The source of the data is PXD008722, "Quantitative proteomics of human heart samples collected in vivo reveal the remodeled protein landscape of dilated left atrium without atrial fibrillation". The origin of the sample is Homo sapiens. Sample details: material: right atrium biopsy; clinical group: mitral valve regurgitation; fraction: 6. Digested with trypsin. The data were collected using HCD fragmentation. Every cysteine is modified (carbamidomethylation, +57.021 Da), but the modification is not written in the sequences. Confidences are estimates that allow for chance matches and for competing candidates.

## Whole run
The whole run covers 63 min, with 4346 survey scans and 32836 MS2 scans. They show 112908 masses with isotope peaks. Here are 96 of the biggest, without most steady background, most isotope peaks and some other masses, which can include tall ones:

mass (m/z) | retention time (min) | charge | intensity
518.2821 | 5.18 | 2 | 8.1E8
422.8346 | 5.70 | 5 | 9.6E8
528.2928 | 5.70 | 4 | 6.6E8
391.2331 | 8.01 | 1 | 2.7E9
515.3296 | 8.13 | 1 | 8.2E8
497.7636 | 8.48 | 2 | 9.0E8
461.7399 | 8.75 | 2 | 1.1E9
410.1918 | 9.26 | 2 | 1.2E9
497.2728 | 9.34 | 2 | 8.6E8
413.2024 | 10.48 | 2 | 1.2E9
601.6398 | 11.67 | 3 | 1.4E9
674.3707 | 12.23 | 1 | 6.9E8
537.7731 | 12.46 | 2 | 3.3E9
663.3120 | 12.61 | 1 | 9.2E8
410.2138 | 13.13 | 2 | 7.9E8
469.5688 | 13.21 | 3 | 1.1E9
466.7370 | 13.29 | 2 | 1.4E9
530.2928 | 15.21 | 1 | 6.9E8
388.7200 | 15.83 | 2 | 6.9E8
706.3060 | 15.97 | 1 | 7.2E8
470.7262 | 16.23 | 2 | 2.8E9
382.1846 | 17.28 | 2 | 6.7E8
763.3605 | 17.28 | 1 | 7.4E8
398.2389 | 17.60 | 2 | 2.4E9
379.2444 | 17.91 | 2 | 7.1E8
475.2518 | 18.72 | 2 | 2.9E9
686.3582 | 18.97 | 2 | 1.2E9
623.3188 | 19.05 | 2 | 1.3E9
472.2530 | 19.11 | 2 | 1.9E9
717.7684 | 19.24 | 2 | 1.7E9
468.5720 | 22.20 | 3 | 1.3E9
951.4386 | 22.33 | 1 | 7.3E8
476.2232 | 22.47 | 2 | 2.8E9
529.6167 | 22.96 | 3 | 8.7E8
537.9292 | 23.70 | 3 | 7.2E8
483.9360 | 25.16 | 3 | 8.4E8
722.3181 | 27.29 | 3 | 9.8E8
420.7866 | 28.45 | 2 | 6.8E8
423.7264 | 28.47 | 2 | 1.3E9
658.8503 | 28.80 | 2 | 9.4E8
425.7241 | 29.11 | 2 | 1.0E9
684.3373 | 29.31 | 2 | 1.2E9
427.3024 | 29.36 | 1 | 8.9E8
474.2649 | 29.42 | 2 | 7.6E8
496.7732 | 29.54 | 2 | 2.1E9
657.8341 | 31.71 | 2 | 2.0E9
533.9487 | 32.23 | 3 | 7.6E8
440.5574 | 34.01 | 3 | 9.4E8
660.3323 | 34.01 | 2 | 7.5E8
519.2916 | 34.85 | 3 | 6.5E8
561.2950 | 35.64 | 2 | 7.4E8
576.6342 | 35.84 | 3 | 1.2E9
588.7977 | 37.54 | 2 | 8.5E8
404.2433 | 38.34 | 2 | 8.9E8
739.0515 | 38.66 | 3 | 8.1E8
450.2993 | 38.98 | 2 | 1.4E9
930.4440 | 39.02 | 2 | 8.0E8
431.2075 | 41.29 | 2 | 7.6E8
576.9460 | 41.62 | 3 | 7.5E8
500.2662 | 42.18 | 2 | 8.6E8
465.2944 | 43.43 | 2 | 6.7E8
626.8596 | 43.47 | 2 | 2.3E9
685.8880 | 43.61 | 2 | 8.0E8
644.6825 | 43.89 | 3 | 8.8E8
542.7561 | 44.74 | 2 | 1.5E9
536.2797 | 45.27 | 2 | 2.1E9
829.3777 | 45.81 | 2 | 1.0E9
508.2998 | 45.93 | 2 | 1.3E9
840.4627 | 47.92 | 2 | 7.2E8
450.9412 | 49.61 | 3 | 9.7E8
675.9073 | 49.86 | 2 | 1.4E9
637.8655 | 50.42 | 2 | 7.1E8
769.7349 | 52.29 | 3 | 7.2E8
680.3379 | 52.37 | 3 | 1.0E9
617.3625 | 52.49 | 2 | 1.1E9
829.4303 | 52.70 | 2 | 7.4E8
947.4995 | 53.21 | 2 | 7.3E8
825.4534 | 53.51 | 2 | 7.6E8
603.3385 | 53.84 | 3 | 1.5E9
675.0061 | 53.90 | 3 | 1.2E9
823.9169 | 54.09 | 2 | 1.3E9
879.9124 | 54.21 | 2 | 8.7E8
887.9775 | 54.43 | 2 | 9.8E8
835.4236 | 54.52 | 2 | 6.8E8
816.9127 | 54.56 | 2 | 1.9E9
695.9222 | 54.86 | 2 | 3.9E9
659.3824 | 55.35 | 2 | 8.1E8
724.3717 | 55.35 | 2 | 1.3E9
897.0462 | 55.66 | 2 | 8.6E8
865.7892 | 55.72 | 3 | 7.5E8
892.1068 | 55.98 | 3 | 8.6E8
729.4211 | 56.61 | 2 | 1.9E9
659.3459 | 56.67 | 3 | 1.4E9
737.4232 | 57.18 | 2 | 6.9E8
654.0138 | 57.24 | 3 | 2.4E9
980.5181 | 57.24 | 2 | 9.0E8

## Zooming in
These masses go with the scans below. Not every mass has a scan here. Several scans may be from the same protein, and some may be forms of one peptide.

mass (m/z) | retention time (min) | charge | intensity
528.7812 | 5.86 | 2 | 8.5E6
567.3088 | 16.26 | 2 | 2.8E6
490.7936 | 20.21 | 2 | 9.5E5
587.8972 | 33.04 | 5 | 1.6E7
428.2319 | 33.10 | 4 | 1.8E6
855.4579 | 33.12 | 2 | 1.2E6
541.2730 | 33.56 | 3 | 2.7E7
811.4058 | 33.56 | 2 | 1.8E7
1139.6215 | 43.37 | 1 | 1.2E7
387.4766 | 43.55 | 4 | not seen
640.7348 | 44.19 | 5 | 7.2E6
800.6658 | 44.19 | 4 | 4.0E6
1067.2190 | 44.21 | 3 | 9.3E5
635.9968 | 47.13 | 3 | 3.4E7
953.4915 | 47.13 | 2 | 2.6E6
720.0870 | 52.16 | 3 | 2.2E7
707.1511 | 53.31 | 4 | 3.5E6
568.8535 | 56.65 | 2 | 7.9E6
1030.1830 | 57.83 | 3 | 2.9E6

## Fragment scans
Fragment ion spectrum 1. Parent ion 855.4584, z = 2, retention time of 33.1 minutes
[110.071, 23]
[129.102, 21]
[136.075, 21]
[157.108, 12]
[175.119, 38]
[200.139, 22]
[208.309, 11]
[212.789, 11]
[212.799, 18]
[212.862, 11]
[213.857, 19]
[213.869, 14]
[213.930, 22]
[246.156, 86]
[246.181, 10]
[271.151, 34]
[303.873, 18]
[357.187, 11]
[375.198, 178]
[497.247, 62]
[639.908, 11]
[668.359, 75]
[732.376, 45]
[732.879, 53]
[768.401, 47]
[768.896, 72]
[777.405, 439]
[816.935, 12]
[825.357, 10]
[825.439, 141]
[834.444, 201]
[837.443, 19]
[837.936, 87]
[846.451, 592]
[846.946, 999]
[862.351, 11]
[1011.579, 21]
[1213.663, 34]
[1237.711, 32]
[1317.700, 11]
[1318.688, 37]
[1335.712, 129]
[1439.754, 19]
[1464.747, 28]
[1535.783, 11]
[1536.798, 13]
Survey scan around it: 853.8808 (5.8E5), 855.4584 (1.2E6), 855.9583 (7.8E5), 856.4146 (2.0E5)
Interpreted peaks: 175.12 is y1; 246.16 is y2; 375.20 is y3; 1213.66 is y10; 1439.75 is y12; 777.41 is y13²⁺; 271.15 is b2; 497.25 is b4; 1335.71 is b11; 668.36 is b11²⁺; 1464.75 is b12; 732.88 is b12²⁺; 1535.78 is b13; 768.40 is b13²⁺; 157.11 is y1-H2O; 357.19 is y3-H2O; 768.90 is y13-NH3²⁺; 1317.70 is b11-H2O; 1318.69 is b11-NH3; 846.45 is parent-H2O²⁺; 846.95 is parent-NH3²⁺; 1536.80 is b13 iso1
Putative peptide: RNPEPLRFLPDEAR
Match confidence: 0.90

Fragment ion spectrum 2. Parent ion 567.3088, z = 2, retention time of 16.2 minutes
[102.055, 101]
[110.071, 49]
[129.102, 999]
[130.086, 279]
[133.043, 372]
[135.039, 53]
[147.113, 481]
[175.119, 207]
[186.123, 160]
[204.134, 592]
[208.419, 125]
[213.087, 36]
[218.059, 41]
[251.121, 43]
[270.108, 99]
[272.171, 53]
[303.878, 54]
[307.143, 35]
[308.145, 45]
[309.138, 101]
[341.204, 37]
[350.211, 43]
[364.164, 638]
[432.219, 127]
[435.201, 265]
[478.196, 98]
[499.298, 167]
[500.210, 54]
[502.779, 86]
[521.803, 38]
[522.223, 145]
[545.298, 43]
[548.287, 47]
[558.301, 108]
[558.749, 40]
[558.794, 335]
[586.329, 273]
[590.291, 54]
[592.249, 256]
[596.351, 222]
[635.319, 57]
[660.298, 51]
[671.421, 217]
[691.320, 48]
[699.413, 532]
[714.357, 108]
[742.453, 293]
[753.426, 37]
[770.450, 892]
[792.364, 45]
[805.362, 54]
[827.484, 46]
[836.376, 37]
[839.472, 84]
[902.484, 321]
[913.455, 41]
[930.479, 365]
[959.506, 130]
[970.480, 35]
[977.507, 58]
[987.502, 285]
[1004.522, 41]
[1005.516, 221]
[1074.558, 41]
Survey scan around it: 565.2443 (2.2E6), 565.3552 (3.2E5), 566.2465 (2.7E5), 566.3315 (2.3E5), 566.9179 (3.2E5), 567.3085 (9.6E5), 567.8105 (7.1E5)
Interpreted peaks: 147.11 is y1; 204.13 is y2; 364.16 is y3; 435.20 is y4; 548.29 is y5; 635.32 is y6; 977.51 is y9; 499.30 is b4; 586.33 is b5; 699.41 is b6; 350.21 is b6²⁺; 770.45 is b7; 930.48 is b8; 987.50 is b9; 129.10 is y1-H2O; 130.09 is y1-NH3; 186.12 is y2-H2O; 341.20 is b6-H2O²⁺; 753.43 is b7-NH3; 913.46 is b8-NH3; 970.48 is b9-NH3; 671.42 is a6; 742.45 is a7; 902.48 is a8; 959.51 is a9; 558.30 is parent-H2O²⁺; 558.79 is parent-NH3²⁺; 218.06 is int CG; 133.04 is Imm-C(cam)
Putative peptide: RTLQSLACGK
Match confidence: 0.99

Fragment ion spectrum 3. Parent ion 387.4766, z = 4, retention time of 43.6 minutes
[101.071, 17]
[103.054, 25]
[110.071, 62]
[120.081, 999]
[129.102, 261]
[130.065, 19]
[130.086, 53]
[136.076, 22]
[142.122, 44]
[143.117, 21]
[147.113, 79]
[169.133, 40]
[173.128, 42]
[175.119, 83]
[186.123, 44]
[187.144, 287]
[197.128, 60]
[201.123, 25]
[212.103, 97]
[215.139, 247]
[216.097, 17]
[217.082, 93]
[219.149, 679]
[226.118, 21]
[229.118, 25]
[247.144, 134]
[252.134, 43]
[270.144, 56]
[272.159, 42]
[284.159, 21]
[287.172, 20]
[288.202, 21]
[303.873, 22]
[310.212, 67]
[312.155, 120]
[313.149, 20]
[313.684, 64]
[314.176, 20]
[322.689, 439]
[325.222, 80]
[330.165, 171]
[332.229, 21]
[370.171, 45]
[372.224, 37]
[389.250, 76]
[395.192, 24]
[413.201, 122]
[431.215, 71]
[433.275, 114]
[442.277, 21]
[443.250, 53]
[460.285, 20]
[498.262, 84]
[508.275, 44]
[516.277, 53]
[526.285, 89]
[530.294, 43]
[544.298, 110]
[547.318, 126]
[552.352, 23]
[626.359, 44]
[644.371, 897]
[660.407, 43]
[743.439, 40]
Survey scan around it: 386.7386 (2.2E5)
Interpreted peaks: 147.11 is y1; 332.23 is y3; 433.28 is y4; 547.32 is y5; 644.37 is y6; 322.69 is y6²⁺; 743.44 is y7; 372.22 is y7²⁺; 215.14 is b2; 443.25 is b4; 544.30 is b5; 129.10 is y1-H2O; 130.09 is y1-NH3; 530.29 is y5-NH3; 626.36 is y6-H2O; 313.68 is y6-H2O²⁺; 314.18 is y6-NH3²⁺; 197.13 is b2-H2O; 310.21 is b3-H2O; 526.29 is b5-H2O; 187.14 is a2; 186.12 is int GK; 201.12 is int LD-CO; 212.10 is int PN; 216.10 is int NT; 217.08 is int DT; 219.15 is int FV-CO; 229.12 is int LD; 247.14 is int FV; 287.17 is int TGK; 312.16 is int TLD-H2O; 313.15 is int PNT; 330.17 is int TLD; 370.17 is int PNTG; 431.22 is int TLDT; 120.08 is Imm-F
Putative peptide: LTLDTIFVPNTGKK
Match confidence: 0.99

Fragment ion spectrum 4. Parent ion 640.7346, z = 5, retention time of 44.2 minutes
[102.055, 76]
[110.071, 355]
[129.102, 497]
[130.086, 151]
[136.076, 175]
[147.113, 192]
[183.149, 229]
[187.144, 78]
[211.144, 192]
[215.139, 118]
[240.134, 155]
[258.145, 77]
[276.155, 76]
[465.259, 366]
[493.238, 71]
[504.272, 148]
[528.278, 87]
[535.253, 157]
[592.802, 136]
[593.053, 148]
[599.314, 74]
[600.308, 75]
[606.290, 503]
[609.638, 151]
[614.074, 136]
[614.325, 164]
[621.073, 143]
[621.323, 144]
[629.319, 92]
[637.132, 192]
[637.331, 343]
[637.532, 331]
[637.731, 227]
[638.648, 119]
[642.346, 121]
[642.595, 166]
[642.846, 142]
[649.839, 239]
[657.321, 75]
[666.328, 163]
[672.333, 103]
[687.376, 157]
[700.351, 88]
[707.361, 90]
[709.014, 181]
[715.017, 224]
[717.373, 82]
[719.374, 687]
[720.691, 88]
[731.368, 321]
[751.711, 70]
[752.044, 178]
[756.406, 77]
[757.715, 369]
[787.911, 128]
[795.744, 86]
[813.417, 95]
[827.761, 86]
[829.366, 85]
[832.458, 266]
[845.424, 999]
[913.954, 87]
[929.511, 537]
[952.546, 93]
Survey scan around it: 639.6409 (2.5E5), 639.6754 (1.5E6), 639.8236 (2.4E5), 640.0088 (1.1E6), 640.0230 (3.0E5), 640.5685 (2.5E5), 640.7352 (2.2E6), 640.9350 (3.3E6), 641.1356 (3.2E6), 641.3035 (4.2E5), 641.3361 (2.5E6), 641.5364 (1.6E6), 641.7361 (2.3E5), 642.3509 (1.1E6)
Interpreted peaks: 147.11 is y1; 276.16 is y2; 535.25 is y4; 606.29 is y5; 719.37 is y6; 832.46 is y7; 929.51 is y8; 465.26 is y8²⁺; 687.38 is y12²⁺; 504.27 is y13³⁺; 813.42 is y14²⁺; 528.28 is b4; 657.32 is b5; 829.37 is b7; 493.24 is b8²⁺; 599.31 is b10²⁺; 649.84 is b11²⁺; 731.37 is b12²⁺; 787.91 is b13²⁺; 845.42 is b14²⁺; 913.95 is b15²⁺; 609.64 is b15³⁺; 638.65 is b16³⁺; 672.33 is b17³⁺; 715.02 is b18³⁺; 757.72 is b19³⁺; 827.76 is b21³⁺; 129.10 is y1-H2O; 130.09 is y1-NH3; 258.15 is y2-H2O; 637.13 is parent-H2O⁵⁺; 637.33 is parent-NH3⁵⁺; 183.15 is int PL-CO; 187.14 is int IT-CO; 211.14 is int PL; 215.14 is int IT; 102.06 is Imm-E; 110.07 is Imm-H; 136.08 is Imm-Y; 637.53 is parent-NH3⁵⁺ iso1; 637.73 is parent-NH3⁵⁺ iso2
Putative peptide: RLEEEGDRVITYLDHSTQKPLIACVEK
Match confidence: 0.99

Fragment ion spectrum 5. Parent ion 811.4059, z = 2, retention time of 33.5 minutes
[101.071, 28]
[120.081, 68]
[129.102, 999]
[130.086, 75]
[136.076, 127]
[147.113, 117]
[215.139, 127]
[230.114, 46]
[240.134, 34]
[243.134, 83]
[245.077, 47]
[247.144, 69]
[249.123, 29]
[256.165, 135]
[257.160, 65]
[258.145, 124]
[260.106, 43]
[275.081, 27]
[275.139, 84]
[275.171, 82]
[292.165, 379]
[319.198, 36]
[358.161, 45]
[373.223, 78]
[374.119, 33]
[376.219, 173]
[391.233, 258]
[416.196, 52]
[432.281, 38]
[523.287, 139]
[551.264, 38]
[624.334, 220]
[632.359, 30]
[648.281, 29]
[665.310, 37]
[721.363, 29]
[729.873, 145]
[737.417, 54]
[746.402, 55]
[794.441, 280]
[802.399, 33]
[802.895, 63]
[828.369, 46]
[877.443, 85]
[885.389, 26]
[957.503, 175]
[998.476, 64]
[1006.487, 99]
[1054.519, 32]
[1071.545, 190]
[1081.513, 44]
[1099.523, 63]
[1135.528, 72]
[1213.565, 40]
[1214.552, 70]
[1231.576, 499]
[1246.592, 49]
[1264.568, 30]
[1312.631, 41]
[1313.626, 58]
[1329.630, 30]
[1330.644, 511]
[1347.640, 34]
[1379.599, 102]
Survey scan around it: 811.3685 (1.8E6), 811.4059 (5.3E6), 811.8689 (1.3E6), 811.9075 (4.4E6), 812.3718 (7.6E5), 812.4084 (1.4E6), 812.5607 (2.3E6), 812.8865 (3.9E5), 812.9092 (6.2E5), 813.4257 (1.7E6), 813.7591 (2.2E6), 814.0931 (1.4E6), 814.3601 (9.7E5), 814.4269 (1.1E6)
Interpreted peaks: 147.11 is y1; 275.17 is y2; 376.22 is y3; 523.29 is y4; 624.33 is y5; 737.42 is y6; 794.44 is y7; 957.50 is y8; 1071.55 is y9; 1231.58 is y10; 1330.64 is y11; 729.87 is y12²⁺; 292.17 is b2; 391.23 is b3; 551.26 is b4; 665.31 is b5; 828.37 is b6; 885.39 is b7; 998.48 is b8; 1099.52 is b9; 1246.59 is b10; 1347.64 is b11; 129.10 is y1-H2O; 130.09 is y1-NH3; 257.16 is y2-H2O; 258.15 is y2-NH3; 1054.52 is y9-NH3; 1213.57 is y10-H2O; 1214.55 is y10-NH3; 1312.63 is y11-H2O; 1313.63 is y11-NH3; 721.36 is y12-NH3²⁺; 275.14 is b2-NH3; 373.22 is b3-H2O; 648.28 is b5-NH3; 1081.51 is b9-H2O; 1329.63 is b11-H2O; 802.40 is parent-H2O²⁺; 802.90 is parent-NH3²⁺; 215.14 is int LT; 230.11 is int TQ; 249.12 is int TF; 260.11 is int VC; 275.08 is int CN; 101.07 is Imm-Q; 120.08 is Imm-F; 136.08 is Imm-Y
Putative peptide: YKVCNYGLTFTQK
Match confidence: 0.99
Probable second peptide in the scan: LEDEEEMNAELTAK, 2+, precursor 811.37. Ions: 243.13 is b2; 319.20 is y3; 358.16 is b3; 432.28 is y4; 632.36 is y6; 746.40 is y7; 877.44 is y8; 1006.49 is y9; 1135.53 is y10; 1264.57 is y11; 1379.60 is y12

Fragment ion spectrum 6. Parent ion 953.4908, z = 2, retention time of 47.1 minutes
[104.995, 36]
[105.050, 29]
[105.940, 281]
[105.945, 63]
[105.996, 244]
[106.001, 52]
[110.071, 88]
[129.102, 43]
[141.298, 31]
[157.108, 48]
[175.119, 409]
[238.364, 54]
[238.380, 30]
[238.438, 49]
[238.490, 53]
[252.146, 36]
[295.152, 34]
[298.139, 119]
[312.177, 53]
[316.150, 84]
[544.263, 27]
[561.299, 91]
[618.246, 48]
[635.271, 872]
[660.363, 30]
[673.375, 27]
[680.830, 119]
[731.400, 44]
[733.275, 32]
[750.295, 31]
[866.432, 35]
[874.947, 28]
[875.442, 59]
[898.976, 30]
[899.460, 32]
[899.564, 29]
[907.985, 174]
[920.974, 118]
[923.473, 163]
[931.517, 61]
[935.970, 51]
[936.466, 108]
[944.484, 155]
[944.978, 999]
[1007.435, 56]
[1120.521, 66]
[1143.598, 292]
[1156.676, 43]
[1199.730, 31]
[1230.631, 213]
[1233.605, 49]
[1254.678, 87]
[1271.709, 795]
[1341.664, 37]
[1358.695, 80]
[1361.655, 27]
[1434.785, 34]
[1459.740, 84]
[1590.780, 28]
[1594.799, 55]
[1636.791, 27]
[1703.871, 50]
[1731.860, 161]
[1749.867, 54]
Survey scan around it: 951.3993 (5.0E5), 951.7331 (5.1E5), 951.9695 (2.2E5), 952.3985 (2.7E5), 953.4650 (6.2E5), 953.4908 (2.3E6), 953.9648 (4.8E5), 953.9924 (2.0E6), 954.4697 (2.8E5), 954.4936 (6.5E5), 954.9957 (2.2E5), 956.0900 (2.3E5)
Interpreted peaks: 175.12 is y1; 312.18 is y2; 635.27 is y4; 750.30 is y5; 1007.44 is y8; 1120.52 is y9; 1233.61 is y10; 1361.66 is y11; 1636.79 is y13; 1749.87 is y14; 875.44 is y14²⁺; 673.38 is b5; 1156.68 is b10; 1271.71 is b11; 1434.79 is b12; 1594.80 is b13; 1731.86 is b14; 866.43 is b14²⁺; 157.11 is y1-H2O; 295.15 is y2-NH3; 618.25 is y4-NH3; 733.28 is y5-NH3; 1254.68 is b11-NH3; 1703.87 is a14; 944.48 is parent-H2O²⁺; 944.98 is parent-NH3²⁺; 110.07 is Imm-H
Putative peptide: RLFQQILSAVDYCHR
Match confidence: 0.99

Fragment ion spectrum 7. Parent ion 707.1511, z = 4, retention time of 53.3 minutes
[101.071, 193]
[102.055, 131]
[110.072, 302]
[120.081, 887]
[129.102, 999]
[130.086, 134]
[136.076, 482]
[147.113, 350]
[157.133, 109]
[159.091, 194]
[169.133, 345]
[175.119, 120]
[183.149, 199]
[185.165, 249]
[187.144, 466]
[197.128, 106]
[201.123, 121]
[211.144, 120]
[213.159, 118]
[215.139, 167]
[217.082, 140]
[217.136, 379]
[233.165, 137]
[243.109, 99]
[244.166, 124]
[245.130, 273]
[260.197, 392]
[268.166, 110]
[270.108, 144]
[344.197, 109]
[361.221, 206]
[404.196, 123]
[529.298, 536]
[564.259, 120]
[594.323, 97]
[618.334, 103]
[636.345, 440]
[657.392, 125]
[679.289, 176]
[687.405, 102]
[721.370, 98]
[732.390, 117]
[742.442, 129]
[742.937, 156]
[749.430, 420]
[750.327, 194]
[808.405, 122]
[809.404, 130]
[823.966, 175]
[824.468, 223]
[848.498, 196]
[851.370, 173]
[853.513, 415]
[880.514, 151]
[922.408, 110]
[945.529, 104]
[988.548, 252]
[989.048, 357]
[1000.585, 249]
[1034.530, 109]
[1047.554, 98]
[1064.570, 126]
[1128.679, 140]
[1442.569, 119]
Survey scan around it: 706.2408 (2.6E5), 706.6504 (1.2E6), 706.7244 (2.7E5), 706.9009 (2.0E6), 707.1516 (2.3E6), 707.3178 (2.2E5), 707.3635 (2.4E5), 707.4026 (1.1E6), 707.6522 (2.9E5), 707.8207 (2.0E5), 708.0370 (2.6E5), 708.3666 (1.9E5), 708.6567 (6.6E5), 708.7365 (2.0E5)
Interpreted peaks: 147.11 is y1; 260.20 is y2; 529.30 is y5; 657.39 is y6; 853.51 is y8; 1000.59 is y9; 1128.68 is y10; 742.44 is y13²⁺; 823.97 is y14²⁺; 880.51 is y15²⁺; 988.55 is y17²⁺; 215.14 is b2; 636.35 is b6; 749.43 is b7; 848.50 is b8; 1064.57 is b10; 129.10 is y1-H2O; 130.09 is y1-NH3; 197.13 is b2-H2O; 618.33 is b6-H2O; 1047.55 is b10-NH3; 187.14 is a2; 244.17 is a3; 185.17 is int LV-CO; 213.16 is int LV; 217.08 is int SE; 243.11 is int NQ; 245.13 is int FP; 270.11 is int PGD; 344.20 is int FPV; 594.32 is int PVKPGD; 101.07 is Imm-Q; 102.06 is Imm-E; 110.07 is Imm-H; 120.08 is Imm-F; 136.08 is Imm-Y; 742.94 is y13²⁺ iso1; 824.47 is y14²⁺ iso1; 989.05 is y17²⁺ iso1
Putative peptide: TLGHNLLVSELYNQLKFPVKPGDLK via the M+2 peak
Match confidence: 0.99

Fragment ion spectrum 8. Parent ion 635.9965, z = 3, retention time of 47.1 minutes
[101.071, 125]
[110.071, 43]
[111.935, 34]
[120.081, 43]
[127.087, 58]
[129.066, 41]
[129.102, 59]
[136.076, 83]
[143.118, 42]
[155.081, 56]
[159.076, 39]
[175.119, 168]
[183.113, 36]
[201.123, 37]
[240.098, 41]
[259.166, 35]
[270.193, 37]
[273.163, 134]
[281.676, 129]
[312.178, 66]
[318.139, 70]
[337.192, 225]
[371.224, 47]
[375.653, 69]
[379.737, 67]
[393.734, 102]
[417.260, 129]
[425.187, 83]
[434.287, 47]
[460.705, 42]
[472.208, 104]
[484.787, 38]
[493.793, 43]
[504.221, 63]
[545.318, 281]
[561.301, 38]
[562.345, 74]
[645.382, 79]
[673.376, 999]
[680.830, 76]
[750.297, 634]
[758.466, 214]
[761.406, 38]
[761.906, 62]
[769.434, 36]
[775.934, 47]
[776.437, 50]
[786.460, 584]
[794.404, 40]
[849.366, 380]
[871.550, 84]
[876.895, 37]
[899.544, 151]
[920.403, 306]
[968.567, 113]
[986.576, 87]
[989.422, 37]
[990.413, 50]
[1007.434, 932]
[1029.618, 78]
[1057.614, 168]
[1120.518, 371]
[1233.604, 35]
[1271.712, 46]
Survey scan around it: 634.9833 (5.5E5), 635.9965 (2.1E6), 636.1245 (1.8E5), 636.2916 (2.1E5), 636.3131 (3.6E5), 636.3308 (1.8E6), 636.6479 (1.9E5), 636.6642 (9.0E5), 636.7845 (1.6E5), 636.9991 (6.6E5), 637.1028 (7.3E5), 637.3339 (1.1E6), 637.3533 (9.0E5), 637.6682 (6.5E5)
The same neutral mass as scan 6, at another charge and at about the same time. Recurring here: that scan's b5, b11, y1, y2, y5, y8, y9 and y10.
Interpreted peaks: 175.12 is y1; 312.18 is y2; 472.21 is y3; 318.14 is y4²⁺; 750.30 is y5; 375.65 is y5²⁺; 849.37 is y6; 425.19 is y6²⁺; 920.40 is y7; 460.71 is y7²⁺; 1007.43 is y8; 504.22 is y8²⁺; 1120.52 is y9; 1233.60 is y10; 270.19 is b2; 417.26 is b3; 545.32 is b4; 273.16 is b4²⁺; 673.38 is b5; 337.19 is b5²⁺; 786.46 is b6; 393.73 is b6²⁺; 899.54 is b7; 986.58 is b8; 493.79 is b8²⁺; 1057.61 is b9; 1271.71 is b11; 989.42 is y8-H2O; 990.41 is y8-NH3; 127.09 is b2-NH3²⁺; 769.43 is b6-NH3; 968.57 is b8-H2O; 484.79 is b8-H2O²⁺; 645.38 is a5; 758.47 is a6; 871.55 is a7; 1029.62 is a9; 159.08 is int SA; 183.11 is int LS-H2O; 201.12 is int LS; 101.07 is Imm-Q; 110.07 is Imm-H; 120.08 is Imm-F; 136.08 is Imm-Y
Putative peptide: RLFQQILSAVDYCHR
Match confidence: 0.99

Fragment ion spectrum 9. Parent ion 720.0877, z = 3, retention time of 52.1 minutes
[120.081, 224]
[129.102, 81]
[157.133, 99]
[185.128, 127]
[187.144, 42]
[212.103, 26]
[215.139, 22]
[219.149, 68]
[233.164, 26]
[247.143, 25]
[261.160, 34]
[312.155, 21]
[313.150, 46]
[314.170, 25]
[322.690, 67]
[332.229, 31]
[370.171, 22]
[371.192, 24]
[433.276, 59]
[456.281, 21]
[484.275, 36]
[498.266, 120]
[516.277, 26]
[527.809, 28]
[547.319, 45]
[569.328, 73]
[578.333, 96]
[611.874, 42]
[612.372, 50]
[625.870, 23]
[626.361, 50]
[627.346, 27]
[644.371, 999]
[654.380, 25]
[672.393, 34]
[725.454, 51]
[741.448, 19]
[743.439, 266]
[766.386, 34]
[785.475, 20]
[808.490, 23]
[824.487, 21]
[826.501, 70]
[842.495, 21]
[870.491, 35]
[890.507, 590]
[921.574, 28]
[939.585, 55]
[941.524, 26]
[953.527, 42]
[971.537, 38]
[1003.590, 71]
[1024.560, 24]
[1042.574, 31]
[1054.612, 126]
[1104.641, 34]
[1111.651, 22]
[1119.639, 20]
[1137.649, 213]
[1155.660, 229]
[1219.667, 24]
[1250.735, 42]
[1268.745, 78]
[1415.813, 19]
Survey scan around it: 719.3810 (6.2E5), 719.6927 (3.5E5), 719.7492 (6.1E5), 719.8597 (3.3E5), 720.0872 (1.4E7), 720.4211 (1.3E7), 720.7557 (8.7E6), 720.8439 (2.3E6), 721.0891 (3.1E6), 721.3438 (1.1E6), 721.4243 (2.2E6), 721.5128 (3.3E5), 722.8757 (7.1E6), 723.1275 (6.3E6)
Relative to scan 3, this peptide measures about 611.36 Da heavier. Recurring here: scan 3's y3, y4, y5, y6, y6²⁺ and y7. Shifted by that mass: that scan's b2 to 826.50 (b8 here), b4 to 1054.61 (b10 here), b5 to 1155.66 (b11 here).
Interpreted peaks: 332.23 is y3; 433.28 is y4; 547.32 is y5; 644.37 is y6; 322.69 is y6²⁺; 743.44 is y7; 890.51 is y8; 1003.59 is y9; 1104.64 is y10; 1219.67 is y11; 185.13 is b2; 314.17 is b3; 371.19 is b4; 484.28 is b5; 612.37 is b6; 725.45 is b7; 826.50 is b8; 939.59 is b9; 1054.61 is b10; 527.81 is b10²⁺; 1155.66 is b11; 578.33 is b11²⁺; 1268.75 is b12; 1415.81 is b13; 129.10 is y1-H2O; 626.36 is y6-H2O; 627.35 is y6-NH3; 808.49 is b8-H2O; 921.57 is b9-H2O; 1137.65 is b11-H2O; 569.33 is b11-H2O²⁺; 1250.74 is b12-H2O; 625.87 is b12-H2O²⁺; 157.13 is a2; 456.28 is a5; 187.14 is int LT-CO; 212.10 is int PN; 215.14 is int LT; 219.15 is int FV-CO; 233.16 is int IF-CO; 247.14 is int FV; 261.16 is int IF; 313.15 is int PNT; 370.17 is int PNTG; 498.27 is int PNTGK; 120.08 is Imm-F
Putative peptide: LAEGLKLTLDTIFVPNTGKK
Match confidence: 0.99

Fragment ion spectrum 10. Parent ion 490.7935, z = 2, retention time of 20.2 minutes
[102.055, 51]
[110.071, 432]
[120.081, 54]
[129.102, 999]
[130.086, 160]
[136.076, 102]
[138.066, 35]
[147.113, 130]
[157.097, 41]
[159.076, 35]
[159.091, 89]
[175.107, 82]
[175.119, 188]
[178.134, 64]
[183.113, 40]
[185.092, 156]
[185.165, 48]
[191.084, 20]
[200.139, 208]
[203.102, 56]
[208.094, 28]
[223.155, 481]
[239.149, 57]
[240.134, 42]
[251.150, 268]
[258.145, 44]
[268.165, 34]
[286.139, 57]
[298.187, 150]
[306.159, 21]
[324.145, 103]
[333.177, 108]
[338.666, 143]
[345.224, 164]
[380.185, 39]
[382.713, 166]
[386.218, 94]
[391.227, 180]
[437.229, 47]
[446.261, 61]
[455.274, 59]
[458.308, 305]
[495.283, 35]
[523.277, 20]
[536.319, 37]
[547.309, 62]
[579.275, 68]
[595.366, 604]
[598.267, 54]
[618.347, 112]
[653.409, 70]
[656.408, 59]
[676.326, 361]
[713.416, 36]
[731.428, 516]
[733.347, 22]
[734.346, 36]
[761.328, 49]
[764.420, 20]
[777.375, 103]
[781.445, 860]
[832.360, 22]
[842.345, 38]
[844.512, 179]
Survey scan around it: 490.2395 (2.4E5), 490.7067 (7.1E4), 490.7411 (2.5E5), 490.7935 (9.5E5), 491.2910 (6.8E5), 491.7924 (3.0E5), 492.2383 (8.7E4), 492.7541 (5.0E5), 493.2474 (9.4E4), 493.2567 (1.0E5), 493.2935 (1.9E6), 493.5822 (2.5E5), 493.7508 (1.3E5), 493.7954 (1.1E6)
Interpreted peaks: 175.12 is y1; 345.22 is y3; 458.31 is y4; 595.37 is y5; 298.19 is y5²⁺; 781.45 is y6; 391.23 is y6²⁺; 455.27 is y7²⁺; 200.14 is b2; 386.22 is b3; 523.28 is b4; 764.42 is y6-NH3; 382.71 is y6-NH3²⁺; 183.11 is b2-NH3; 618.35 is b5-H2O; 495.28 is a4; 223.16 is int HL-CO; 251.15 is int HL; 324.15 is int WH; 437.23 is int WHL; 110.07 is Imm-H; 159.09 is Imm-W
Putative peptide: AKWHLGIR
Match confidence: 0.99

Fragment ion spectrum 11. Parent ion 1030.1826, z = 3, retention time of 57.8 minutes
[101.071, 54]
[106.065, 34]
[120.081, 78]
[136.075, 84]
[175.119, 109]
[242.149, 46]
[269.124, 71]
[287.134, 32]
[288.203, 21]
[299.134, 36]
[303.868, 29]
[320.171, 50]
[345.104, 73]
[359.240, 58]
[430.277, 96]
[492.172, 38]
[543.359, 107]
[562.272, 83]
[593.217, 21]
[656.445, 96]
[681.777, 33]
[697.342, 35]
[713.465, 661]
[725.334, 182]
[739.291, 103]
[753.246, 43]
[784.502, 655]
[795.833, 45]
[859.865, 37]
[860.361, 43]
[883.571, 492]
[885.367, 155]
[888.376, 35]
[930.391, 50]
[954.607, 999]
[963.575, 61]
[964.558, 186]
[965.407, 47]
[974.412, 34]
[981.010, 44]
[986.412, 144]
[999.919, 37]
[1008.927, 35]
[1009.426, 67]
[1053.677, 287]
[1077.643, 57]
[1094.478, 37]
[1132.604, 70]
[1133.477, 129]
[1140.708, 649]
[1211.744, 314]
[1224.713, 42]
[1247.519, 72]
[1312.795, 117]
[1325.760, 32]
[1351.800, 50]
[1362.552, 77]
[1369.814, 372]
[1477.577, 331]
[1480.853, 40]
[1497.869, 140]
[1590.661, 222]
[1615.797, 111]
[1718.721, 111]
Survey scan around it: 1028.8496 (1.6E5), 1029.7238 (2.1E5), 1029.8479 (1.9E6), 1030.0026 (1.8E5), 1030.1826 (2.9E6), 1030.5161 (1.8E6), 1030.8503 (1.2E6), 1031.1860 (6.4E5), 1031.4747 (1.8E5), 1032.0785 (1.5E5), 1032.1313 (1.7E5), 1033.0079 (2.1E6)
Interpreted peaks: 175.12 is y1; 288.20 is y2; 359.24 is y3; 430.28 is y4; 543.36 is y5; 656.45 is y6; 713.47 is y7; 784.50 is y8; 883.57 is y9; 954.61 is y10; 1053.68 is y11; 1140.71 is y12; 1211.74 is y13; 1312.80 is y14; 1369.81 is y15; 1497.87 is y16; 320.17 is b2; 562.27 is b4; 725.33 is b5; 885.37 is b6; 986.41 is b7; 1133.48 is b8; 1247.52 is b9; 1362.55 is b10; 681.78 is b10²⁺; 1477.58 is b11; 739.29 is b11²⁺; 1590.66 is b12; 795.83 is b12²⁺; 1718.72 is b13; 859.87 is b13²⁺; 888.38 is b14²⁺; 974.41 is b16²⁺; 1351.80 is y15-H2O; 1480.85 is y16-NH3; 930.39 is b15-NH3²⁺; 965.41 is b16-H2O²⁺; 1008.93 is b17-H2O²⁺; 1009.43 is b17-NH3²⁺; 1094.48 is b19-NH3²⁺; 697.34 is a5; 242.15 is int IQ; 269.12 is int QGT-H2O; 287.13 is int QGT; 345.10 is int NDD; 492.17 is int FNDD; 101.07 is Imm-Q; 120.08 is Imm-F; 136.08 is Imm-Y; 860.36 is b13²⁺ iso1
Putative peptide: YRNQYCTFNDDIQGTASVAVAGLLAALR via the M+1 peak
Match confidence: 0.99

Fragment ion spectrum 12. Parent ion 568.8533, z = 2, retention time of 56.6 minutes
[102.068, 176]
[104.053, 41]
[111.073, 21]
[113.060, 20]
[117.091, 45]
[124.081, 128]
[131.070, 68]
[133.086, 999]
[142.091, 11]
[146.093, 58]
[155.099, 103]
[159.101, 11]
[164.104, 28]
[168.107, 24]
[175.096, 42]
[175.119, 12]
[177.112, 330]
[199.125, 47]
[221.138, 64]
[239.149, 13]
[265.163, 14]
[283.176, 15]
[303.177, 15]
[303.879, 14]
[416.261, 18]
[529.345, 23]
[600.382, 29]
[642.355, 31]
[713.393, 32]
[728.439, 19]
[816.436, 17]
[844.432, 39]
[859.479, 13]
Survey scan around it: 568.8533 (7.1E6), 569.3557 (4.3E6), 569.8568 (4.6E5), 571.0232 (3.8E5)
Interpreted peaks: 175.12 is y1; 303.18 is y2; 416.26 is y3; 529.35 is y4; 728.44 is y6
Putative peptide: LHRAQIIQR via the M+2 peak
Match confidence: 0.80
Lower-ranked matches: none of these 0.20

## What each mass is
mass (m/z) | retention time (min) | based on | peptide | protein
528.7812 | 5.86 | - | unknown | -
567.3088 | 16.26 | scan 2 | RTLQSLACGK | CUL4A (or a close relative)
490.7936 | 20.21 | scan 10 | AKWHLGIR | PRKAA2 (or a close relative)
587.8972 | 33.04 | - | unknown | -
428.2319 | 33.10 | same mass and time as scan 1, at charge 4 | RNPEPLRFLPDEAR | NDUFC2 (or a close relative)
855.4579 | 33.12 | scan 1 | RNPEPLRFLPDEAR | NDUFC2 (or a close relative)
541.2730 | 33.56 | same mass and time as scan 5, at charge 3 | YKVCNYGLTFTQK | VDAC3
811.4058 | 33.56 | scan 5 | YKVCNYGLTFTQK | VDAC3
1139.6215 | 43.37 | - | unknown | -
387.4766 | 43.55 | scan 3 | LTLDTIFVPNTGKK | VDAC3
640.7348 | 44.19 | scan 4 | RLEEEGDRVITYLDHSTQKPLIACVEK | CUL4A
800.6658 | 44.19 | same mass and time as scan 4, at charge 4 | RLEEEGDRVITYLDHSTQKPLIACVEK | CUL4A
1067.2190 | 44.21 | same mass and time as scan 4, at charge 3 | RLEEEGDRVITYLDHSTQKPLIACVEK | CUL4A
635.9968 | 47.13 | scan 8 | RLFQQILSAVDYCHR | PRKAA2
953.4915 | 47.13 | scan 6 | RLFQQILSAVDYCHR | PRKAA2
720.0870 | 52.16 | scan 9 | LAEGLKLTLDTIFVPNTGKK | VDAC3
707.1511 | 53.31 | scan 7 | TLGHNLLVSELYNQLKFPVKPGDLK via the M+2 peak | CUL4A
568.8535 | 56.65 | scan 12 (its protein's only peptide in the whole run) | LHRAQIIQR via the M+2 peak (uncertain) | MICAL3, if the peptide is right (rests on one peptide)
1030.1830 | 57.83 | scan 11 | YRNQYCTFNDDIQGTASVAVAGLLAALR via the M+1 peak | ME1

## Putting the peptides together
- Scans 2, 4 and 7: 3 peptides of Cullin-4A (CUL4A, Q13619). These scans cover residues 266-292, 626-635 and 709-733 of its 759 residues. 1 of the peptides could also come from a close relative.
- Scans 3, 5 and 9: 3 peptides of Non-selective voltage-gated ion channel VDAC3 (VDAC3, Q9Y277). These scans cover residues 62-74 and 91-110 of its 283 residues.
- Scans 6, 8 and 10: 2 peptides of 5'-AMP-activated protein kinase catalytic subunit alpha-2 (PRKAA2, P54646). These scans cover residues 118-132 and 400-407 of its 552 residues. 1 of the peptides could also come from a close relative.